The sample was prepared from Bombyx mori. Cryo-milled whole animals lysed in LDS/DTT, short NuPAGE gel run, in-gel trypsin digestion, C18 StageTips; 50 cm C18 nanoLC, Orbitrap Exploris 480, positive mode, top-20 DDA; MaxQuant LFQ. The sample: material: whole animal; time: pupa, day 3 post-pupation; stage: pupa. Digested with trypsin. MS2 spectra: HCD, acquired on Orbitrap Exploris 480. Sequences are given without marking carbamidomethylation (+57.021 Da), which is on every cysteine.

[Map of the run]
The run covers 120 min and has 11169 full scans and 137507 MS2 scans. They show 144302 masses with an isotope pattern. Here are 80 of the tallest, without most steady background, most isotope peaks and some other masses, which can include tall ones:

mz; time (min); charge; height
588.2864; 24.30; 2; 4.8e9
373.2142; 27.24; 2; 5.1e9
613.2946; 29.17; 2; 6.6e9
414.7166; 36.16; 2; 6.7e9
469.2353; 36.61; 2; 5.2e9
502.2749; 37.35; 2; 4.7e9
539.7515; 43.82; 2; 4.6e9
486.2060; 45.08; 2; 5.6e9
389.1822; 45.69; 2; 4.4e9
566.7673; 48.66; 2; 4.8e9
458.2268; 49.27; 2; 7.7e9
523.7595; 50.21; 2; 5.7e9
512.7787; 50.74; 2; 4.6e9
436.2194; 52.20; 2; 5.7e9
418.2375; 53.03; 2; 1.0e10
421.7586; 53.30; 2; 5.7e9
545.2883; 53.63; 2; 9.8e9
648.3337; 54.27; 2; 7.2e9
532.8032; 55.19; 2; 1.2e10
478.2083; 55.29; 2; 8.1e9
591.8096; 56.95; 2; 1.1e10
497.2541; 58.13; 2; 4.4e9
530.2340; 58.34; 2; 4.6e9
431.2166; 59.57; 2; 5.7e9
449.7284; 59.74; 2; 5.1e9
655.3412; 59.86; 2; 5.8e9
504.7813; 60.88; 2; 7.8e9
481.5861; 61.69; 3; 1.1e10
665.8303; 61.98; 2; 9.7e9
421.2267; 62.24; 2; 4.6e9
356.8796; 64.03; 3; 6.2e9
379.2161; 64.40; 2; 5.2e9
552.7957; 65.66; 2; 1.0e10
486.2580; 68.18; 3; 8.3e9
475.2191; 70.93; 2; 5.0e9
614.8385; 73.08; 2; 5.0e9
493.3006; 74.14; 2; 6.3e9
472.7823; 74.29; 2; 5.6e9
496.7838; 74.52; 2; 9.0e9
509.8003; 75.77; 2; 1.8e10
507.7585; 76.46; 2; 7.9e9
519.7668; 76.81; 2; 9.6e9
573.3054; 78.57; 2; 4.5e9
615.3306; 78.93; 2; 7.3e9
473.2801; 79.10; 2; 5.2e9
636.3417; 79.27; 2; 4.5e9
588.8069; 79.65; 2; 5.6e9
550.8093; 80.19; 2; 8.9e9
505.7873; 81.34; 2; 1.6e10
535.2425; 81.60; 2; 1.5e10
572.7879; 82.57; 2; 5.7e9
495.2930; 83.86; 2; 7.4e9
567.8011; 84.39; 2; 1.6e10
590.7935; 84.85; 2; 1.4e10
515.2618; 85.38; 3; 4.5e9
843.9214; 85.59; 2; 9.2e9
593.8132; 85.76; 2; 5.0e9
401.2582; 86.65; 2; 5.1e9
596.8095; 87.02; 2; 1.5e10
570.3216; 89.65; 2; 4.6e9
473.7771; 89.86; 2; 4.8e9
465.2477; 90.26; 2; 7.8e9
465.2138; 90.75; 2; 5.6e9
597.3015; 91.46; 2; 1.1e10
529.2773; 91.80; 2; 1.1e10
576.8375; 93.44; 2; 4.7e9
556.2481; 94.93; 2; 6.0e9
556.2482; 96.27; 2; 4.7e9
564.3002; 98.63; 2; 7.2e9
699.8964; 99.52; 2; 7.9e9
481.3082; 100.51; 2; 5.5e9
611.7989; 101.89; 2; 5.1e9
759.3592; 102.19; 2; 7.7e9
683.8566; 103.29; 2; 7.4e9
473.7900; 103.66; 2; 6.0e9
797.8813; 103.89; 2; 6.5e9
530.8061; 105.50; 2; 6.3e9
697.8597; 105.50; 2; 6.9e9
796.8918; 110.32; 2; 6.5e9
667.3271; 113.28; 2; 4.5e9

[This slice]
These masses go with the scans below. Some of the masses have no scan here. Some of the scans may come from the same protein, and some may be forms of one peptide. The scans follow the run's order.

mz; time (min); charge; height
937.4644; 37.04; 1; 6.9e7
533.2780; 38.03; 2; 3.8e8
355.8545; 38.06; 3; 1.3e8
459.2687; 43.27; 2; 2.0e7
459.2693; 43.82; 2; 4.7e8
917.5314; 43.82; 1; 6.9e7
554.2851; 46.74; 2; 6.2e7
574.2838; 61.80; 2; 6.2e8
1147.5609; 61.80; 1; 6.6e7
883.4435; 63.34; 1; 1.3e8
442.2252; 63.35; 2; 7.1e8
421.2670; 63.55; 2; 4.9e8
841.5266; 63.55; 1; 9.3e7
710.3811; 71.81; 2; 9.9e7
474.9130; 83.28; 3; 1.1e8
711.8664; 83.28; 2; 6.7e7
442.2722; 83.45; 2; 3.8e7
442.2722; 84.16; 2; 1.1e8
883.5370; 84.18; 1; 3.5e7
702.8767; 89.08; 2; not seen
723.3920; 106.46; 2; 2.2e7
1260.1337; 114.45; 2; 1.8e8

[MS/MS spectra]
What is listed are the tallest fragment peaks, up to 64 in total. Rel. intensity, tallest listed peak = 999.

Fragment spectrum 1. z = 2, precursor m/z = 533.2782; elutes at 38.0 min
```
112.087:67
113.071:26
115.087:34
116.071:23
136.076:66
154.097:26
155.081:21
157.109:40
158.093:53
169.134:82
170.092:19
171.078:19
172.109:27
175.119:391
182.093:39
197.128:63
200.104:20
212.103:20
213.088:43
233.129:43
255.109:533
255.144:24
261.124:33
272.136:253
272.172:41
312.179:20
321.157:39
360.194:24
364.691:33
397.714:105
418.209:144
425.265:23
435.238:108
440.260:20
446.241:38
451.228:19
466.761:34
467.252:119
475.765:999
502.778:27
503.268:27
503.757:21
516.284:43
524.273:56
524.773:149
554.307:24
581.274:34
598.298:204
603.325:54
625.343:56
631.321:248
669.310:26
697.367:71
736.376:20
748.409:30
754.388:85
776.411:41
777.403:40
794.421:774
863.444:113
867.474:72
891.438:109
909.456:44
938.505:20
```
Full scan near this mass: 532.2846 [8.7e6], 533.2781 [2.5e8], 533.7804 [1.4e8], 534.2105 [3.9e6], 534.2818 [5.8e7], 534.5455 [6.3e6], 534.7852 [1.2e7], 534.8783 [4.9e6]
Ions assigned: 112.087 [imm R-NH3] | 136.076 [imm Y] | 157.109 [y1-H2O] | 158.093 [y1-NH3] | 169.134 [PV-CO internal] | 175.119 [y1] | 197.128 [PV internal] | 233.129 [YP-CO internal] | 255.109 [b2-NH3] | 261.124 [YP internal] | 272.136 [b2] | 321.157 [y2-NH3] | 360.194 [PVY internal] | 364.691 [b6^2] | 397.714 [y6^2] | 418.209 [y3-NH3] | 435.238 [y3] | 451.228 [b4-NH3] | 467.252 [y7-NH3^2] | 475.765 [y7^2] | 524.273 [parent-H2O^2] | 581.274 [y4-NH3] | 598.298 [y4] | 603.325 [a5] | 631.321 [b5] | 697.367 [y5] | 794.421 [y6] | 863.444 [a7] | 891.438 [b7]
Proposed peptide: DRPVYPYR
Confidence: 99%
Not ruled out: nothing close
From: Chitooligosaccharidolytic beta-N-acetylglucosaminidase (P49010)
Apparently also in the isolation window: QAIEAEIHR, charge 2, m/z 533.79; its peaks: 200.104 [b2] | 312.179 [y2] | 425.265 [y3] | 554.307 [y4] | 625.343 [y5] | 754.388 [y6] | 867.474 [y7] | 938.505 [y8]

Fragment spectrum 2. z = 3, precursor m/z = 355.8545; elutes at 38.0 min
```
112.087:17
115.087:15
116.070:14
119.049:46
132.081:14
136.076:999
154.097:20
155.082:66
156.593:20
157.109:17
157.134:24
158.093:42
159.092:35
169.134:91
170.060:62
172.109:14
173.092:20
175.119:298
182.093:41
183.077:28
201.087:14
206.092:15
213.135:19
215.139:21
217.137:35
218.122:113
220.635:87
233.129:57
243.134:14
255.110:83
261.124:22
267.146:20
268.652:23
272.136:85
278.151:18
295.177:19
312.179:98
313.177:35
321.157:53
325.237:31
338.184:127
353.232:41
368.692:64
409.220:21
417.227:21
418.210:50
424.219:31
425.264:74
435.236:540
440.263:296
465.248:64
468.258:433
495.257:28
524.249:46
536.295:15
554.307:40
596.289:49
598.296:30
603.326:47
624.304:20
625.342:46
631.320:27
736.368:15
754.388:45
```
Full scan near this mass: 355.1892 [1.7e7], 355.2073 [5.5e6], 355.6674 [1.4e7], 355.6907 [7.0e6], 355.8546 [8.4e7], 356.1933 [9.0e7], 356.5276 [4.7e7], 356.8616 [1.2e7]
Same neutral mass as scan 1, in a different charge state and at about the same time. The peaks in common include scan 1's b2, b5, y1, y3 and y4.
Ions assigned: 112.087 [imm R-NH3] | 136.076 [imm Y] | 157.109 [y1-H2O] | 158.093 [y1-NH3] | 175.119 [y1] | 218.122 [y3^2] | 233.129 [y5^3] | 255.110 [b2-NH3] | 261.124 [YP internal] | 272.136 [b2] | 321.157 [y2-NH3] | 338.184 [y2] | 353.232 [RPV internal] | 417.227 [y3-H2O] | 418.210 [y3-NH3] | 435.236 [y3] | 440.263 [a4] | 468.258 [b4] | 598.296 [y4] | 603.326 [a5] | 631.320 [b5]
Proposed peptide: DRPVYPYR
Confidence: 99%
Not ruled out: nothing close
From: Chitooligosaccharidolytic beta-N-acetylglucosaminidase (P49010)
Apparently also in the isolation window: QAIEAEIHR, charge 3, m/z 356.19; its peaks: 312.179 [y2] | 425.264 [y3] | 554.307 [y4] | 625.342 [y5] | 754.388 [y6]

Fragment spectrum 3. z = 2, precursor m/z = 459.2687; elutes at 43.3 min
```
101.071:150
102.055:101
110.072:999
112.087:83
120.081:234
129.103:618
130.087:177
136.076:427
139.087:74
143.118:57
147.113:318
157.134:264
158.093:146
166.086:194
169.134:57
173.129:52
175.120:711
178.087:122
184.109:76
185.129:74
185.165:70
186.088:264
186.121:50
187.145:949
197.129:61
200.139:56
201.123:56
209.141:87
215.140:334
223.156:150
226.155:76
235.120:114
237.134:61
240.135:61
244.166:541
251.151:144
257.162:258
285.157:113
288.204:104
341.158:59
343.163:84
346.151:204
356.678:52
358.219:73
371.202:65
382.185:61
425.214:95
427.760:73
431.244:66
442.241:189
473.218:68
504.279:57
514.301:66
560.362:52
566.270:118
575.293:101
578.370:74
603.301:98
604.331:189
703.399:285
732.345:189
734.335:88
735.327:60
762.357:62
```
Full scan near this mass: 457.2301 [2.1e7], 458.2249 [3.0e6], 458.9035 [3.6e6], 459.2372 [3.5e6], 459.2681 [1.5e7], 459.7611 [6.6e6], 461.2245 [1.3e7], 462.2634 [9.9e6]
Ions assigned: 129.103 [y1-H2O] | 130.087 [y1-NH3] | 147.113 [y1] | 187.145 [a2] | 197.129 [b2-H2O] | 215.140 [b2] | 226.155 [y2-H2O] | 244.166 [y2] | 604.331 [y6] | 703.399 [y7]
Proposed peptide: TLVSSSVPK
Confidence: 99%
Not ruled out: nothing close
From: Chitooligosaccharidolytic beta-N-acetylglucosaminidase (P49010)

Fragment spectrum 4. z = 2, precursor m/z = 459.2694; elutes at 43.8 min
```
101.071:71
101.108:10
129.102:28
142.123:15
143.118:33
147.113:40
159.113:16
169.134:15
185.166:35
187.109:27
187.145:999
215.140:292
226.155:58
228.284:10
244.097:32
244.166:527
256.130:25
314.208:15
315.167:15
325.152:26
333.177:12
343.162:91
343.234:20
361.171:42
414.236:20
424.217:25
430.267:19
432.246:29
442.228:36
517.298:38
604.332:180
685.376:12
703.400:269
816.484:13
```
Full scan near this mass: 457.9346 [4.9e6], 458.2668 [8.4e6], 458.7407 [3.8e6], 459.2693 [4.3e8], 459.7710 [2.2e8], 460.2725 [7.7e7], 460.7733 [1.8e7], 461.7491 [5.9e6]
Same precursor as scan 3. Recurring here: scan 3's b2, y1, y2, y6 and y7.
Ions assigned: 101.108 [imm K] | 129.102 [y1-H2O] | 147.113 [y1] | 159.113 [VS-CO internal] | 187.109 [VS internal] | 187.145 [a2] | 215.140 [b2] | 226.155 [y2-H2O] | 244.166 [y2] | 314.208 [b3] | 343.234 [y3] | 361.171 [VSSS internal] | 430.267 [y4] | 517.298 [y5] | 604.332 [y6] | 703.400 [y7] | 816.484 [y8]
Proposed peptide: TLVSSSVPK
Confidence: 99%
Not ruled out: nothing close
From: Chitooligosaccharidolytic beta-N-acetylglucosaminidase (P49010)

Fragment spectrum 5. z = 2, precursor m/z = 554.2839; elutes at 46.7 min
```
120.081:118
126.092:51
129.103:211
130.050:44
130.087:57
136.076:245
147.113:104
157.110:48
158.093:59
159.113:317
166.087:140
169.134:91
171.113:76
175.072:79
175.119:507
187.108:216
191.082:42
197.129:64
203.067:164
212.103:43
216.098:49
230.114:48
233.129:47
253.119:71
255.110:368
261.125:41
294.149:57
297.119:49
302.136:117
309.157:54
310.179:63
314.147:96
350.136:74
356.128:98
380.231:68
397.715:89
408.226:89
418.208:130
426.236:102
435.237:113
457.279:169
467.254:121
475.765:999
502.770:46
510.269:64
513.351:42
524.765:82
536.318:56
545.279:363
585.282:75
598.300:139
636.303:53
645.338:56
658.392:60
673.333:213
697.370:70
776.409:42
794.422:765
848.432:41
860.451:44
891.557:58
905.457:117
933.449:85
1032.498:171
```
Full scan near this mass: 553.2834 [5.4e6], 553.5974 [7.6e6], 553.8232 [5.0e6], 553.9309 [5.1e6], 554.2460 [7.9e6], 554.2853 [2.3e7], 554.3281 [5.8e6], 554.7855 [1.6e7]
Relative to scan 1, the neutral mass is about 42.01 Da heavier. The peaks in common include that scan's y1, y3, y4, y5, y6, y6^2 and y7^2. Shifted by that mass: that scan's b2 to 314.147, b5 to 673.333, b7 to 933.449.
Ions assigned: 130.050 [a1] | 136.076 [imm Y] | 157.110 [y1-H2O] | 158.093 [y1-NH3] | 169.134 [PV-CO internal] | 175.119 [y1] | 197.129 [PV internal] | 233.129 [YP-CO internal] | 261.125 [YP internal] | 297.119 [b2-NH3] | 314.147 [b2] | 397.715 [y6^2] | 418.208 [y3-NH3] | 435.237 [y3] | 467.254 [y7-NH3^2] | 475.765 [y7^2] | 510.269 [b4] | 545.279 [parent-H2O^2] | 598.300 [y4] | 645.338 [a5] | 673.333 [b5] | 697.370 [y5] | 794.422 [y6] | 905.457 [a7] | 933.449 [b7]
Proposed peptide: (+42.01)-DRPVYPYR
Confidence: 85%
Not ruled out: nothing close
From: Chitooligosaccharidolytic beta-N-acetylglucosaminidase (P49010)

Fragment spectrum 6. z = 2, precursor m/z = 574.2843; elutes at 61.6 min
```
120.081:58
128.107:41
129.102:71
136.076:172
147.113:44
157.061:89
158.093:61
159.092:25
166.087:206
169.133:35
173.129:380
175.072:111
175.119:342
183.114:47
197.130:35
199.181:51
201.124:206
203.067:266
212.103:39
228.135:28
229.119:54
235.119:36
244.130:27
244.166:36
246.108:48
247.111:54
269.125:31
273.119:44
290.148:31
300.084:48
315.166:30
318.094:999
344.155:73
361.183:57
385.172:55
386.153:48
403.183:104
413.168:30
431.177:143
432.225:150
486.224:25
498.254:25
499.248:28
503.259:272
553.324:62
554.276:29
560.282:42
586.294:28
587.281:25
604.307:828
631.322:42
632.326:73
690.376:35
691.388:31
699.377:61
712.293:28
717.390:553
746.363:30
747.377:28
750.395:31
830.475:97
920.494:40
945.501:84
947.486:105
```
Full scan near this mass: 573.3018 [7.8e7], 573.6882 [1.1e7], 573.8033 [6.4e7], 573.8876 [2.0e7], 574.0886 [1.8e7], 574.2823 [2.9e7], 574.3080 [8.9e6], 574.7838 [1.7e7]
Ions assigned: 158.093 [y1-NH3] | 175.072 [a2] | 175.119 [y1] | 201.124 [DL-CO internal] | 203.067 [b2] | 229.119 [DL internal] | 244.130 [TAA internal] | 273.119 [y2-NH3] | 290.148 [y2] | 300.084 [b3-H2O] | 315.166 [TAAA internal] | 318.094 [b3] | 344.155 [y3-NH3] | 361.183 [y3] | 403.183 [a4] | 413.168 [b4-H2O] | 431.177 [b4] | 432.225 [y4] | 503.259 [y5] | 586.294 [y6-H2O] | 587.281 [y6-NH3] | 604.307 [y6] | 699.377 [y7-H2O] | 717.390 [y7] | 830.475 [y8] | 945.501 [y9]
Proposed peptide: SDDLLTAAADR
Confidence: 99%
Not ruled out: nothing close
From: Chitooligosaccharidolytic beta-N-acetylglucosaminidase (P49010)

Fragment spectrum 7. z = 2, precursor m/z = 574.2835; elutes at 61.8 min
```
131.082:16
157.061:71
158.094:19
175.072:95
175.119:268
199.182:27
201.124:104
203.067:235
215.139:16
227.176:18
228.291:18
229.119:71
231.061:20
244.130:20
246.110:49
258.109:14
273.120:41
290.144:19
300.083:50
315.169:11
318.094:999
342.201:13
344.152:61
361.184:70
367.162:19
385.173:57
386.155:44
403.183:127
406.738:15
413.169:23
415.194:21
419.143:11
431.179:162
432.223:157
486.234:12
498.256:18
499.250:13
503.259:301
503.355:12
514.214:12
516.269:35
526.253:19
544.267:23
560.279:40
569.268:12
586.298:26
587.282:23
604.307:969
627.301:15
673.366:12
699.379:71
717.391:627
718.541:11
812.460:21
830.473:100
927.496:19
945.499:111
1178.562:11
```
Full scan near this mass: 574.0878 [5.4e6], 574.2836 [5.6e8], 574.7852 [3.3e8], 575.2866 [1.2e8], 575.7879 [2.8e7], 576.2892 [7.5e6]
Same precursor as scan 6 and at about the same time. Recurring here: that scan's y2, y3, y4, y5, y6, y7, y8 and y9.
Ions assigned: 158.094 [y1-NH3] | 175.072 [a2] | 175.119 [y1] | 199.182 [LL-CO internal] | 201.124 [DL-CO internal] | 203.067 [b2] | 215.139 [LT internal] | 227.176 [LL internal] | 229.119 [DL internal] | 231.061 [DD internal] | 244.130 [TAA internal] | 258.109 [AAD internal] | 273.120 [y2-NH3] | 290.144 [y2] | 300.083 [b3-H2O] | 315.169 [TAAA internal] | 318.094 [b3] | 342.201 [DLL internal] | 361.184 [y3] | 403.183 [a4] | 406.738 [y8-H2O^2] | 413.169 [b4-H2O] | 415.194 [y4-NH3] | 431.179 [b4] | 432.223 [y4] | 486.234 [y5-NH3] | 503.259 [y5] | 516.269 [a5] | 526.253 [b5-H2O] | 544.267 [b5] | 586.298 [y6-H2O] | 587.282 [y6-NH3] | 604.307 [y6] | 627.301 [b6-H2O] | 699.379 [y7-H2O] | 717.391 [y7] | 812.460 [y8-H2O] | 830.473 [y8] | 927.496 [y9-H2O] | 945.499 [y9]
Proposed peptide: SDDLLTAAADR
Confidence: 99%
Not ruled out: nothing close
From: Chitooligosaccharidolytic beta-N-acetylglucosaminidase (P49010)

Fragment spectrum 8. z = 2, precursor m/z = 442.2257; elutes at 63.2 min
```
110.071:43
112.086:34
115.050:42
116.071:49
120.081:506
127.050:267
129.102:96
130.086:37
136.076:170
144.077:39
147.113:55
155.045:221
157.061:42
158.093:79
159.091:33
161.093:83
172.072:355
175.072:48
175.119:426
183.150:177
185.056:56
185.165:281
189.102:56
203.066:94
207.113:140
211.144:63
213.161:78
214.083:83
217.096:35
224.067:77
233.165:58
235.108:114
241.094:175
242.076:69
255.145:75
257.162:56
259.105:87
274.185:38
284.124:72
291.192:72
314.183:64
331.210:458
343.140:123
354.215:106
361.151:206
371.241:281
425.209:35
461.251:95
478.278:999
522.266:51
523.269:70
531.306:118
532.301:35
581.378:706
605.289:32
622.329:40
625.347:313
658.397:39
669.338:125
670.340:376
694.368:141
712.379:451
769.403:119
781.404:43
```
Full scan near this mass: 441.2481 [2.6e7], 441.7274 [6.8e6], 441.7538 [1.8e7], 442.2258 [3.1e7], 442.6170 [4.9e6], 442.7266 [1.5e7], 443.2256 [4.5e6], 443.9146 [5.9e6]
Ions assigned: 112.086 [imm R-NH3] | 120.081 [imm F] | 144.077 [a2] | 155.045 [b2-NH3] | 158.093 [y1-NH3] | 172.072 [b2] | 175.119 [y1] | 207.113 [SF-CO internal] | 217.096 [SF-H2O internal] | 235.108 [SF internal] | 241.094 [b3-H2O] | 242.076 [b3-NH3] | 257.162 [y2-NH3] | 259.105 [b3] | 274.185 [y2] | 314.183 [y3-NH3] | 331.210 [y3] | 461.251 [y4-NH3] | 478.278 [y4] | 625.347 [y5] | 694.368 [y6-H2O] | 712.379 [y6]
Proposed peptide: GNSFFGVR
Confidence: 99%
Not ruled out: nothing close
From: Chitooligosaccharidolytic beta-N-acetylglucosaminidase (P49010)

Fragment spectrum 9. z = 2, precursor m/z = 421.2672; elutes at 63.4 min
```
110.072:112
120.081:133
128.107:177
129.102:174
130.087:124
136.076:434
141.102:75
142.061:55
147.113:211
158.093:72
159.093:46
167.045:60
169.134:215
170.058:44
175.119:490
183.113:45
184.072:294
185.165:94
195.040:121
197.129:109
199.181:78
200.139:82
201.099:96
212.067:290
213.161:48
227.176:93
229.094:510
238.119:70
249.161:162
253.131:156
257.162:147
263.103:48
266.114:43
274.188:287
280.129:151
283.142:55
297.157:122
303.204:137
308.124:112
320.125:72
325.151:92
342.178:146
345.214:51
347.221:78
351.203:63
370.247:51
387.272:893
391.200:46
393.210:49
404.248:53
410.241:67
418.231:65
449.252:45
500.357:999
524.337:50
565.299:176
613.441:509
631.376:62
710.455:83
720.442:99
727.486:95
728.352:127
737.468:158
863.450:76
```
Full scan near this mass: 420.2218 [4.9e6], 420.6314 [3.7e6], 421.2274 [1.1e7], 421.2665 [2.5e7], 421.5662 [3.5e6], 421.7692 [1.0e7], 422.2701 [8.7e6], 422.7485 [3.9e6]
Ions assigned: 158.093 [y1-NH3] | 175.119 [y1] | 185.165 [IV-CO internal] | 199.181 [LL-CO internal] | 201.099 [a2] | 212.067 [b2-NH3] | 213.161 [IV internal] | 227.176 [LL internal] | 229.094 [b2] | 257.162 [y2-NH3] | 274.188 [y2] | 325.151 [b3-NH3] | 342.178 [b3] | 370.247 [y3-NH3] | 387.272 [y3] | 500.357 [y4] | 613.441 [y5] | 710.455 [y6-NH3] | 727.486 [y6]
Proposed peptide: NNLLIVR
Confidence: 99%
Not ruled out: nothing close
From: Chitooligosaccharidolytic beta-N-acetylglucosaminidase (P49010)

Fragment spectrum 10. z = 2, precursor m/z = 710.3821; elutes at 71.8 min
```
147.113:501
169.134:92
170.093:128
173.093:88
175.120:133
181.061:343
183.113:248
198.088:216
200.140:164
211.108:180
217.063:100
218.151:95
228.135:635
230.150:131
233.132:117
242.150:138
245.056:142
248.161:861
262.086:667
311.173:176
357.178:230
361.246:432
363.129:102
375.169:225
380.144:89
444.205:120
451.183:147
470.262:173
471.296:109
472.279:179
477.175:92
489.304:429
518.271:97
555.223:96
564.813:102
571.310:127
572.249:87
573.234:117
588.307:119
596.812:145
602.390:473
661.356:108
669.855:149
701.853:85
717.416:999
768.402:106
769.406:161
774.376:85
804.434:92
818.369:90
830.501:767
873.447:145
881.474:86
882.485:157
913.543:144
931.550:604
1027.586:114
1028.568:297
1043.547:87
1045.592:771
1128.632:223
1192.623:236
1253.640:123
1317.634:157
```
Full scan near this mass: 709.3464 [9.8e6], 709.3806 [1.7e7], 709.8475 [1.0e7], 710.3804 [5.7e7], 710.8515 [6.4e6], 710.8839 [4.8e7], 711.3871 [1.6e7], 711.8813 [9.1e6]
Ions assigned: 147.113 [y1] | 200.140 [a2] | 211.108 [b2-NH3] | 228.135 [b2] | 230.150 [y2-H2O] | 242.150 [IQ internal] | 248.161 [y2] | 262.086 [NM(+15.99) internal] | 311.173 [b3-CH4SO] | 357.178 [DIQ internal] | 361.246 [y3] | 375.169 [b3] | 470.262 [IDIQ internal] | 471.296 [y4-H2O] | 472.279 [y4-NH3] | 477.175 [NM(+15.99)NT internal] | 489.304 [y4] | 572.249 [b5-H2O] | 573.234 [b5-NH3] | 588.307 [y10-NH3^2] | 596.812 [y10^2] | 602.390 [y5] | 717.416 [y6] | 818.369 [b7] | 830.501 [y7] | 913.543 [y8-H2O] | 931.550 [y8] | 1027.586 [y9-H2O] | 1028.568 [y9-NH3] | 1045.592 [y9] | 1128.632 [y10-CH4SO] | 1192.623 [y10]
Proposed peptide: INM(+15.99)NTIDIQITK
Confidence: 99%
Not ruled out: nothing close
From: Chitooligosaccharidolytic beta-N-acetylglucosaminidase (P49010)

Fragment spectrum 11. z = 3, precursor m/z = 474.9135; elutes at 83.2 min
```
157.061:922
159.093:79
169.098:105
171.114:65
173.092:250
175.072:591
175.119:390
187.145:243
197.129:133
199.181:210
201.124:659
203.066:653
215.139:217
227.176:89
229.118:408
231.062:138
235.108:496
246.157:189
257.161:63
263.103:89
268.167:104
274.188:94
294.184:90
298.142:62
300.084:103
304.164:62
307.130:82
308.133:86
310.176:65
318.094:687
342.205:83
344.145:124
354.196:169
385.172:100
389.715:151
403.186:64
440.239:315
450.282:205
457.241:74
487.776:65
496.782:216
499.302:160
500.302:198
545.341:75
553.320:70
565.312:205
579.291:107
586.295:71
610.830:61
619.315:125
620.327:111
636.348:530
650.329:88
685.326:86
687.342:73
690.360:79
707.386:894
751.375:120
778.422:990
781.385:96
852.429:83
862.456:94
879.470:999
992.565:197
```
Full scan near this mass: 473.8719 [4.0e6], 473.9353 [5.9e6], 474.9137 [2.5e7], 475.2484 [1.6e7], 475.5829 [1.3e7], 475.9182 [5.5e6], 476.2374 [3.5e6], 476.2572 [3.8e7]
Against scan 6, this peptide measures about 275.16 Da heavier. The peaks in common include scan 6's b2 and b3. Moved by the same mass: that scan's y1 to 450.282 (y3 here), y2 to 565.312 (y4 here), y3 to 636.348 (y5 here), y4 to 707.386 (y6 here), y5 to 778.422 (y7 here).
Ions assigned: 173.092 [TA internal] | 175.072 [a2] | 187.145 [LT-CO internal] | 197.129 [LT-H2O internal] | 199.181 [LL-CO internal] | 201.124 [DL-CO internal] | 203.066 [b2] | 215.139 [LT internal] | 227.176 [LL internal] | 229.118 [DL internal] | 231.062 [DD internal] | 294.184 [y2] | 300.084 [b3-H2O] | 318.094 [b3] | 342.205 [DLL internal] | 344.145 [DDL internal] | 354.196 [y6^2] | 389.715 [y7^2] | 440.239 [y8^2] | 450.282 [y3] | 487.776 [y9-H2O^2] | 496.782 [y9^2] | 553.320 [y10^2] | 565.312 [y4] | 610.830 [y11^2] | 636.348 [y5] | 690.360 [y6-NH3] | 707.386 [y6] | 778.422 [y7] | 879.470 [y8]
Proposed peptide: SDDLLTAAADRFK
Confidence: 99%
Not ruled out: nothing close
From: Chitooligosaccharidolytic beta-N-acetylglucosaminidase (P49010)

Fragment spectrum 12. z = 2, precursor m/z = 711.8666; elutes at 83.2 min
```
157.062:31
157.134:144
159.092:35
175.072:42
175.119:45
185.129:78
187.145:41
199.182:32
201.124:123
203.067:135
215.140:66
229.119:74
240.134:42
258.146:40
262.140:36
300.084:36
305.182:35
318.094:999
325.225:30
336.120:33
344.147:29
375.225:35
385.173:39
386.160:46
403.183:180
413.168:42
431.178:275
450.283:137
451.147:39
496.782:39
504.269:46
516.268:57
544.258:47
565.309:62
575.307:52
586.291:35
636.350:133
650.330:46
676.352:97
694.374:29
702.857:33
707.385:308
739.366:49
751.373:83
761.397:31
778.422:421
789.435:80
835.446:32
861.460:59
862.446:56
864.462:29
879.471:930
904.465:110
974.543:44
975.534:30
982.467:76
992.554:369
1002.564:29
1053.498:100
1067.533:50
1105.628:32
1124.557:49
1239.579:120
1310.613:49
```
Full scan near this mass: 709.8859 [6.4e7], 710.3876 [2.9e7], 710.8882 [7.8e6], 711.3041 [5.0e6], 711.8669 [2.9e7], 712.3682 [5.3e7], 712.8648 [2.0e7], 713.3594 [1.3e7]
The same neutral mass as scan 11, in a different charge state and at about the same time. Shared peaks include scan 11's b3, y3, y4, y5, y6, y7, y8 and y9^2.
Ions assigned: 175.072 [a2] | 187.145 [LT-CO internal] | 201.124 [DL-CO internal] | 203.067 [b2] | 215.140 [LT internal] | 229.119 [DL internal] | 300.084 [b3-H2O] | 318.094 [b3] | 344.147 [DDL internal] | 403.183 [a4] | 413.168 [b4-H2O] | 431.178 [b4] | 450.283 [y3] | 496.782 [y9^2] | 516.268 [a5] | 544.258 [b5] | 565.309 [y4] | 636.350 [y5] | 702.857 [parent-H2O^2] | 707.385 [y6] | 761.397 [y7-NH3] | 778.422 [y7] | 861.460 [y8-H2O] | 862.446 [y8-NH3] | 879.471 [y8] | 974.543 [y9-H2O] | 975.534 [y9-NH3] | 992.554 [y9]
Proposed peptide: SDDLLTAAADRFK
Confidence: 99%
Not ruled out: nothing close
From: Chitooligosaccharidolytic beta-N-acetylglucosaminidase (P49010)
Apparently also in the isolation window: LADGYDLTAELDK, charge 2, m/z 712.35; its peaks: 185.129 [b2] | 262.140 [y2] | 375.225 [y3] | 504.269 [y4] | 575.307 [y5] | 676.352 [y6] | 789.435 [y7] | 904.465 [y8] | 1067.533 [y9] | 1124.557 [y10] | 1239.579 [y11] | 1310.613 [y12]

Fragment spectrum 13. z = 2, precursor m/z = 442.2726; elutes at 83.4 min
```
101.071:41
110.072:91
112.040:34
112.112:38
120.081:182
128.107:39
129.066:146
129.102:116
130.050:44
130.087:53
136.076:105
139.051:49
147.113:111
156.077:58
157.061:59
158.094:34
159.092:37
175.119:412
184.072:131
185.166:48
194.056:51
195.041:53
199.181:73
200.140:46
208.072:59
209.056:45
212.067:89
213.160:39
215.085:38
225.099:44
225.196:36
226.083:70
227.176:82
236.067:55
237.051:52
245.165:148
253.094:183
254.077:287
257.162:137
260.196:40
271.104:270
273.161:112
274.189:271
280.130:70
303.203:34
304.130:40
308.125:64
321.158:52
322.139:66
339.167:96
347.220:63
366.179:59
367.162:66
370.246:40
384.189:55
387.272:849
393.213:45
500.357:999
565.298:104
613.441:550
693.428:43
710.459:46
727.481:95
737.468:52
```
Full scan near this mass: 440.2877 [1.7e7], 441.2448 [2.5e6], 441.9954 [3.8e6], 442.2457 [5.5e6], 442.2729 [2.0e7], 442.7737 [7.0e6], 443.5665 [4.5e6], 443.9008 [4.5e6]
Relative to scan 9, this peptide measures about 42.01 Da heavier. Recurring here: scan 9's y1, y2, y3, y4, y5 and y6. Shifted by that mass: that scan's b2 to 271.104, b3 to 384.189.
Ions assigned: 129.066 [a1] | 157.061 [b1] | 158.094 [y1-NH3] | 175.119 [y1] | 185.166 [IV-CO internal] | 199.181 [LL-CO internal] | 213.160 [IV internal] | 227.176 [LL internal] | 253.094 [b2-H2O] | 254.077 [b2-NH3] | 257.162 [y2-NH3] | 271.104 [b2] | 274.189 [y2] | 366.179 [b3-H2O] | 367.162 [b3-NH3] | 370.246 [y3-NH3] | 384.189 [b3] | 387.272 [y3] | 500.357 [y4] | 613.441 [y5] | 710.459 [y6-NH3] | 727.481 [y6]
Proposed peptide: (+42.01)-NNLLIVR
Confidence: 80%
Not ruled out: nothing close
From: Chitooligosaccharidolytic beta-N-acetylglucosaminidase (P49010), if the peptide is right

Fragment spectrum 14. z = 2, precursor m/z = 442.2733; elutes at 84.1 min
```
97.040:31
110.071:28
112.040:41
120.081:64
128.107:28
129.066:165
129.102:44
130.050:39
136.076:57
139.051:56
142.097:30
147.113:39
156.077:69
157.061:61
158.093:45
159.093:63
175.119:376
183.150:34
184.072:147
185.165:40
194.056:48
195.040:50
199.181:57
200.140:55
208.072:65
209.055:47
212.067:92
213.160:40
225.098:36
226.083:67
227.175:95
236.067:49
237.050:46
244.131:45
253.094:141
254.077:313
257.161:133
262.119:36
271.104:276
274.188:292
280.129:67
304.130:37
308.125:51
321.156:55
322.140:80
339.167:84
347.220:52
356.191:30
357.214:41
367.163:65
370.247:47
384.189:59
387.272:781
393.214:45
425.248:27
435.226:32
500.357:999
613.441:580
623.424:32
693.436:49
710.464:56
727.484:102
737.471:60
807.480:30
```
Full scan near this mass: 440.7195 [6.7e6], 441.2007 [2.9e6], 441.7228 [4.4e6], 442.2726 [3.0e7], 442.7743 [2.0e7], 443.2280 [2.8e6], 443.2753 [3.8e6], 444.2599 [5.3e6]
Compared with scan 9, this peptide measures about 42.01 Da heavier. The peaks in common include that scan's y1, y2, y3, y4, y5 and y6. Moved by the same mass: that scan's b2 to 271.104, b3 to 384.189.
Ions assigned: 129.066 [a1] | 157.061 [b1] | 158.093 [y1-NH3] | 175.119 [y1] | 185.165 [IV-CO internal] | 199.181 [LL-CO internal] | 213.160 [IV internal] | 227.175 [LL internal] | 253.094 [b2-H2O] | 254.077 [b2-NH3] | 257.161 [y2-NH3] | 271.104 [b2] | 274.188 [y2] | 356.191 [a3] | 367.163 [b3-NH3] | 370.247 [y3-NH3] | 384.189 [b3] | 387.272 [y3] | 500.357 [y4] | 613.441 [y5] | 710.464 [y6-NH3] | 727.484 [y6]
Proposed peptide: (+42.01)-NNLLIVR
Confidence: 85%
Not ruled out: nothing close
From: Chitooligosaccharidolytic beta-N-acetylglucosaminidase (P49010)

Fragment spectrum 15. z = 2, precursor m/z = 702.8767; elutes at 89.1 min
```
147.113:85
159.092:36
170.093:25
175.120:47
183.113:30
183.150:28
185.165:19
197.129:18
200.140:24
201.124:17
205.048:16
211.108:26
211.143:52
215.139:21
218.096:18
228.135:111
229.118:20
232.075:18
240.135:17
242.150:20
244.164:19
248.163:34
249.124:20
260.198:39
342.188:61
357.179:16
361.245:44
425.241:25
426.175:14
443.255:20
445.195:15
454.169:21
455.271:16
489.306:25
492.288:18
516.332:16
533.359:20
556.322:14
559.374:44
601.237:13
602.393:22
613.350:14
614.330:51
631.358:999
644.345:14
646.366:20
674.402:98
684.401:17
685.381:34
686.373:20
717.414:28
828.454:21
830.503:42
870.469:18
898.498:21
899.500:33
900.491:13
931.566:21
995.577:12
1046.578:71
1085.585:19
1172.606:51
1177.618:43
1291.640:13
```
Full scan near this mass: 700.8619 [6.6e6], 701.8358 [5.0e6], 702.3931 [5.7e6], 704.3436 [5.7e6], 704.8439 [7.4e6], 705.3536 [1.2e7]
Relative to scan 10, this peptide measures about 15.01 Da lighter. The peaks in common include scan 10's b2, y1, y2, y3, y4, y5, y6 and y7. Moved by the same mass: that scan's y10 to 1177.618.
Ions assigned: 147.113 [y1] | 200.140 [a2] | 211.108 [b2-NH3] | 228.135 [b2] | 248.163 [y2] | 357.179 [DIQ internal] | 361.245 [y3] | 443.255 [TIDI internal] | 445.195 [N(+0.98)TID internal] | 489.306 [y4] | 602.393 [y5] | 717.414 [y6] | 830.503 [y7] | 1046.578 [y9] | 1177.618 [y10]
Proposed peptide: INMN(+0.98)TIDIQITK
Confidence: 99%
Not ruled out: nothing close
From: Chitooligosaccharidolytic beta-N-acetylglucosaminidase (P49010)

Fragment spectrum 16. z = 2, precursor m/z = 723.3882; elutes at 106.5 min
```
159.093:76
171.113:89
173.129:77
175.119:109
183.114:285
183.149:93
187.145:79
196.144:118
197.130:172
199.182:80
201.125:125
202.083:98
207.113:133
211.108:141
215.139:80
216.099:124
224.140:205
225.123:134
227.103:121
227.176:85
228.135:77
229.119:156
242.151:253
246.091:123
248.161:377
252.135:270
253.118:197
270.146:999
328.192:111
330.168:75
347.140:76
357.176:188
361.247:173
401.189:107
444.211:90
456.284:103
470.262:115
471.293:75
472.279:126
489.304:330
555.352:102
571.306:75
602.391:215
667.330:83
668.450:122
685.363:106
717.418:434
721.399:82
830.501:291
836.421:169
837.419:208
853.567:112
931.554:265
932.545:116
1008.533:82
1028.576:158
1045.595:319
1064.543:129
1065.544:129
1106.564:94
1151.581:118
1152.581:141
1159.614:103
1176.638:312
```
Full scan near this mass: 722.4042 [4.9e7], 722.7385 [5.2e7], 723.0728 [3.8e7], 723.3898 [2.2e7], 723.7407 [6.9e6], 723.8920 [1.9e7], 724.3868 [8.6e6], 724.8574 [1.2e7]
Against scan 10, this peptide measures about 26.01 Da heavier. The peaks in common include scan 10's y2, y3, y4, y5, y6, y7, y8 and y9. Shifted by that mass: scan 10's b3 to 401.189.
Ions assigned: 187.145 [TI-CO internal] | 197.130 [TI-H2O internal] | 201.125 [ID-CO internal] | 215.139 [TI internal] | 216.099 [NT internal] | 229.119 [ID internal] | 242.151 [a2] | 246.091 [NM internal] | 248.161 [y2] | 252.135 [b2-H2O] | 253.118 [b2-NH3] | 270.146 [b2] | 330.168 [TID internal] | 347.140 [MNT internal] | 357.176 [DIQ internal] | 361.247 [y3] | 401.189 [b3] | 444.211 [NTID internal] | 456.284 [IQIT internal] | 470.262 [IDIQ internal] | 471.293 [y4-H2O] | 472.279 [y4-NH3] | 489.304 [y4] | 602.391 [y5] | 717.418 [y6] | 830.501 [y7] | 931.554 [y8] | 1028.576 [y9-NH3] | 1045.595 [y9] | 1159.614 [y10-NH3] | 1176.638 [y10]
Proposed peptide: (+42.01)-INMNTIDIQITK
Confidence: 75%
Not ruled out: nothing close
From: Chitooligosaccharidolytic beta-N-acetylglucosaminidase (P49010), if the peptide is right

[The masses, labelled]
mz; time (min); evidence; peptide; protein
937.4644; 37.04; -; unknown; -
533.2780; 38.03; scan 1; DRPVYPYR; Chitooligosaccharidolytic beta-N-acetylglucosaminidase (P49010)
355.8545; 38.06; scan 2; DRPVYPYR; Chitooligosaccharidolytic beta-N-acetylglucosaminidase (P49010)
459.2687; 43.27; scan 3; TLVSSSVPK; Chitooligosaccharidolytic beta-N-acetylglucosaminidase (P49010)
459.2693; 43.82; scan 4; TLVSSSVPK; Chitooligosaccharidolytic beta-N-acetylglucosaminidase (P49010)
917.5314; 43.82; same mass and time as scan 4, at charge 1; TLVSSSVPK; Chitooligosaccharidolytic beta-N-acetylglucosaminidase (P49010)
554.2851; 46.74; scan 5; (+42.01)-DRPVYPYR; Chitooligosaccharidolytic beta-N-acetylglucosaminidase (P49010)
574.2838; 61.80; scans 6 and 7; SDDLLTAAADR; Chitooligosaccharidolytic beta-N-acetylglucosaminidase (P49010)
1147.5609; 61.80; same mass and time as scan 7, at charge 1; SDDLLTAAADR; Chitooligosaccharidolytic beta-N-acetylglucosaminidase (P49010)
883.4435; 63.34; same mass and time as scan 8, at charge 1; GNSFFGVR; Chitooligosaccharidolytic beta-N-acetylglucosaminidase (P49010)
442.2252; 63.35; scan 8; GNSFFGVR; Chitooligosaccharidolytic beta-N-acetylglucosaminidase (P49010)
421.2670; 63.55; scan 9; NNLLIVR; Chitooligosaccharidolytic beta-N-acetylglucosaminidase (P49010)
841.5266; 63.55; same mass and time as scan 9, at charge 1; NNLLIVR; Chitooligosaccharidolytic beta-N-acetylglucosaminidase (P49010)
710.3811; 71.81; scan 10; INM(+15.99)NTIDIQITK; Chitooligosaccharidolytic beta-N-acetylglucosaminidase (P49010)
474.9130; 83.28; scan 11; SDDLLTAAADRFK; Chitooligosaccharidolytic beta-N-acetylglucosaminidase (P49010)
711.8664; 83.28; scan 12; SDDLLTAAADRFK; Chitooligosaccharidolytic beta-N-acetylglucosaminidase (P49010)
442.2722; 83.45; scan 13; (+42.01)-NNLLIVR (uncertain); Chitooligosaccharidolytic beta-N-acetylglucosaminidase (P49010), if the peptide is right
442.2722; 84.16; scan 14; (+42.01)-NNLLIVR; Chitooligosaccharidolytic beta-N-acetylglucosaminidase (P49010)
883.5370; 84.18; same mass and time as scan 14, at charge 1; (+42.01)-NNLLIVR; Chitooligosaccharidolytic beta-N-acetylglucosaminidase (P49010)
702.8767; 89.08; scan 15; INMN(+0.98)TIDIQITK; Chitooligosaccharidolytic beta-N-acetylglucosaminidase (P49010)
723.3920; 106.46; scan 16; (+42.01)-INMNTIDIQITK (uncertain); Chitooligosaccharidolytic beta-N-acetylglucosaminidase (P49010), if the peptide is right
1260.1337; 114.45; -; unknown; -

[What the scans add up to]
- Scans 1, 2, 3, 4, 5, 6, 7, 8, 9, 10, 11, 12, 14 and 15: 7 peptides of Chitooligosaccharidolytic beta-N-acetylglucosaminidase (P49010). These scans cover residues 84-95, 99-120, 171-178, 195-201 and 207-214 of its 596 residues. Scans 13 and 16 may belong here too.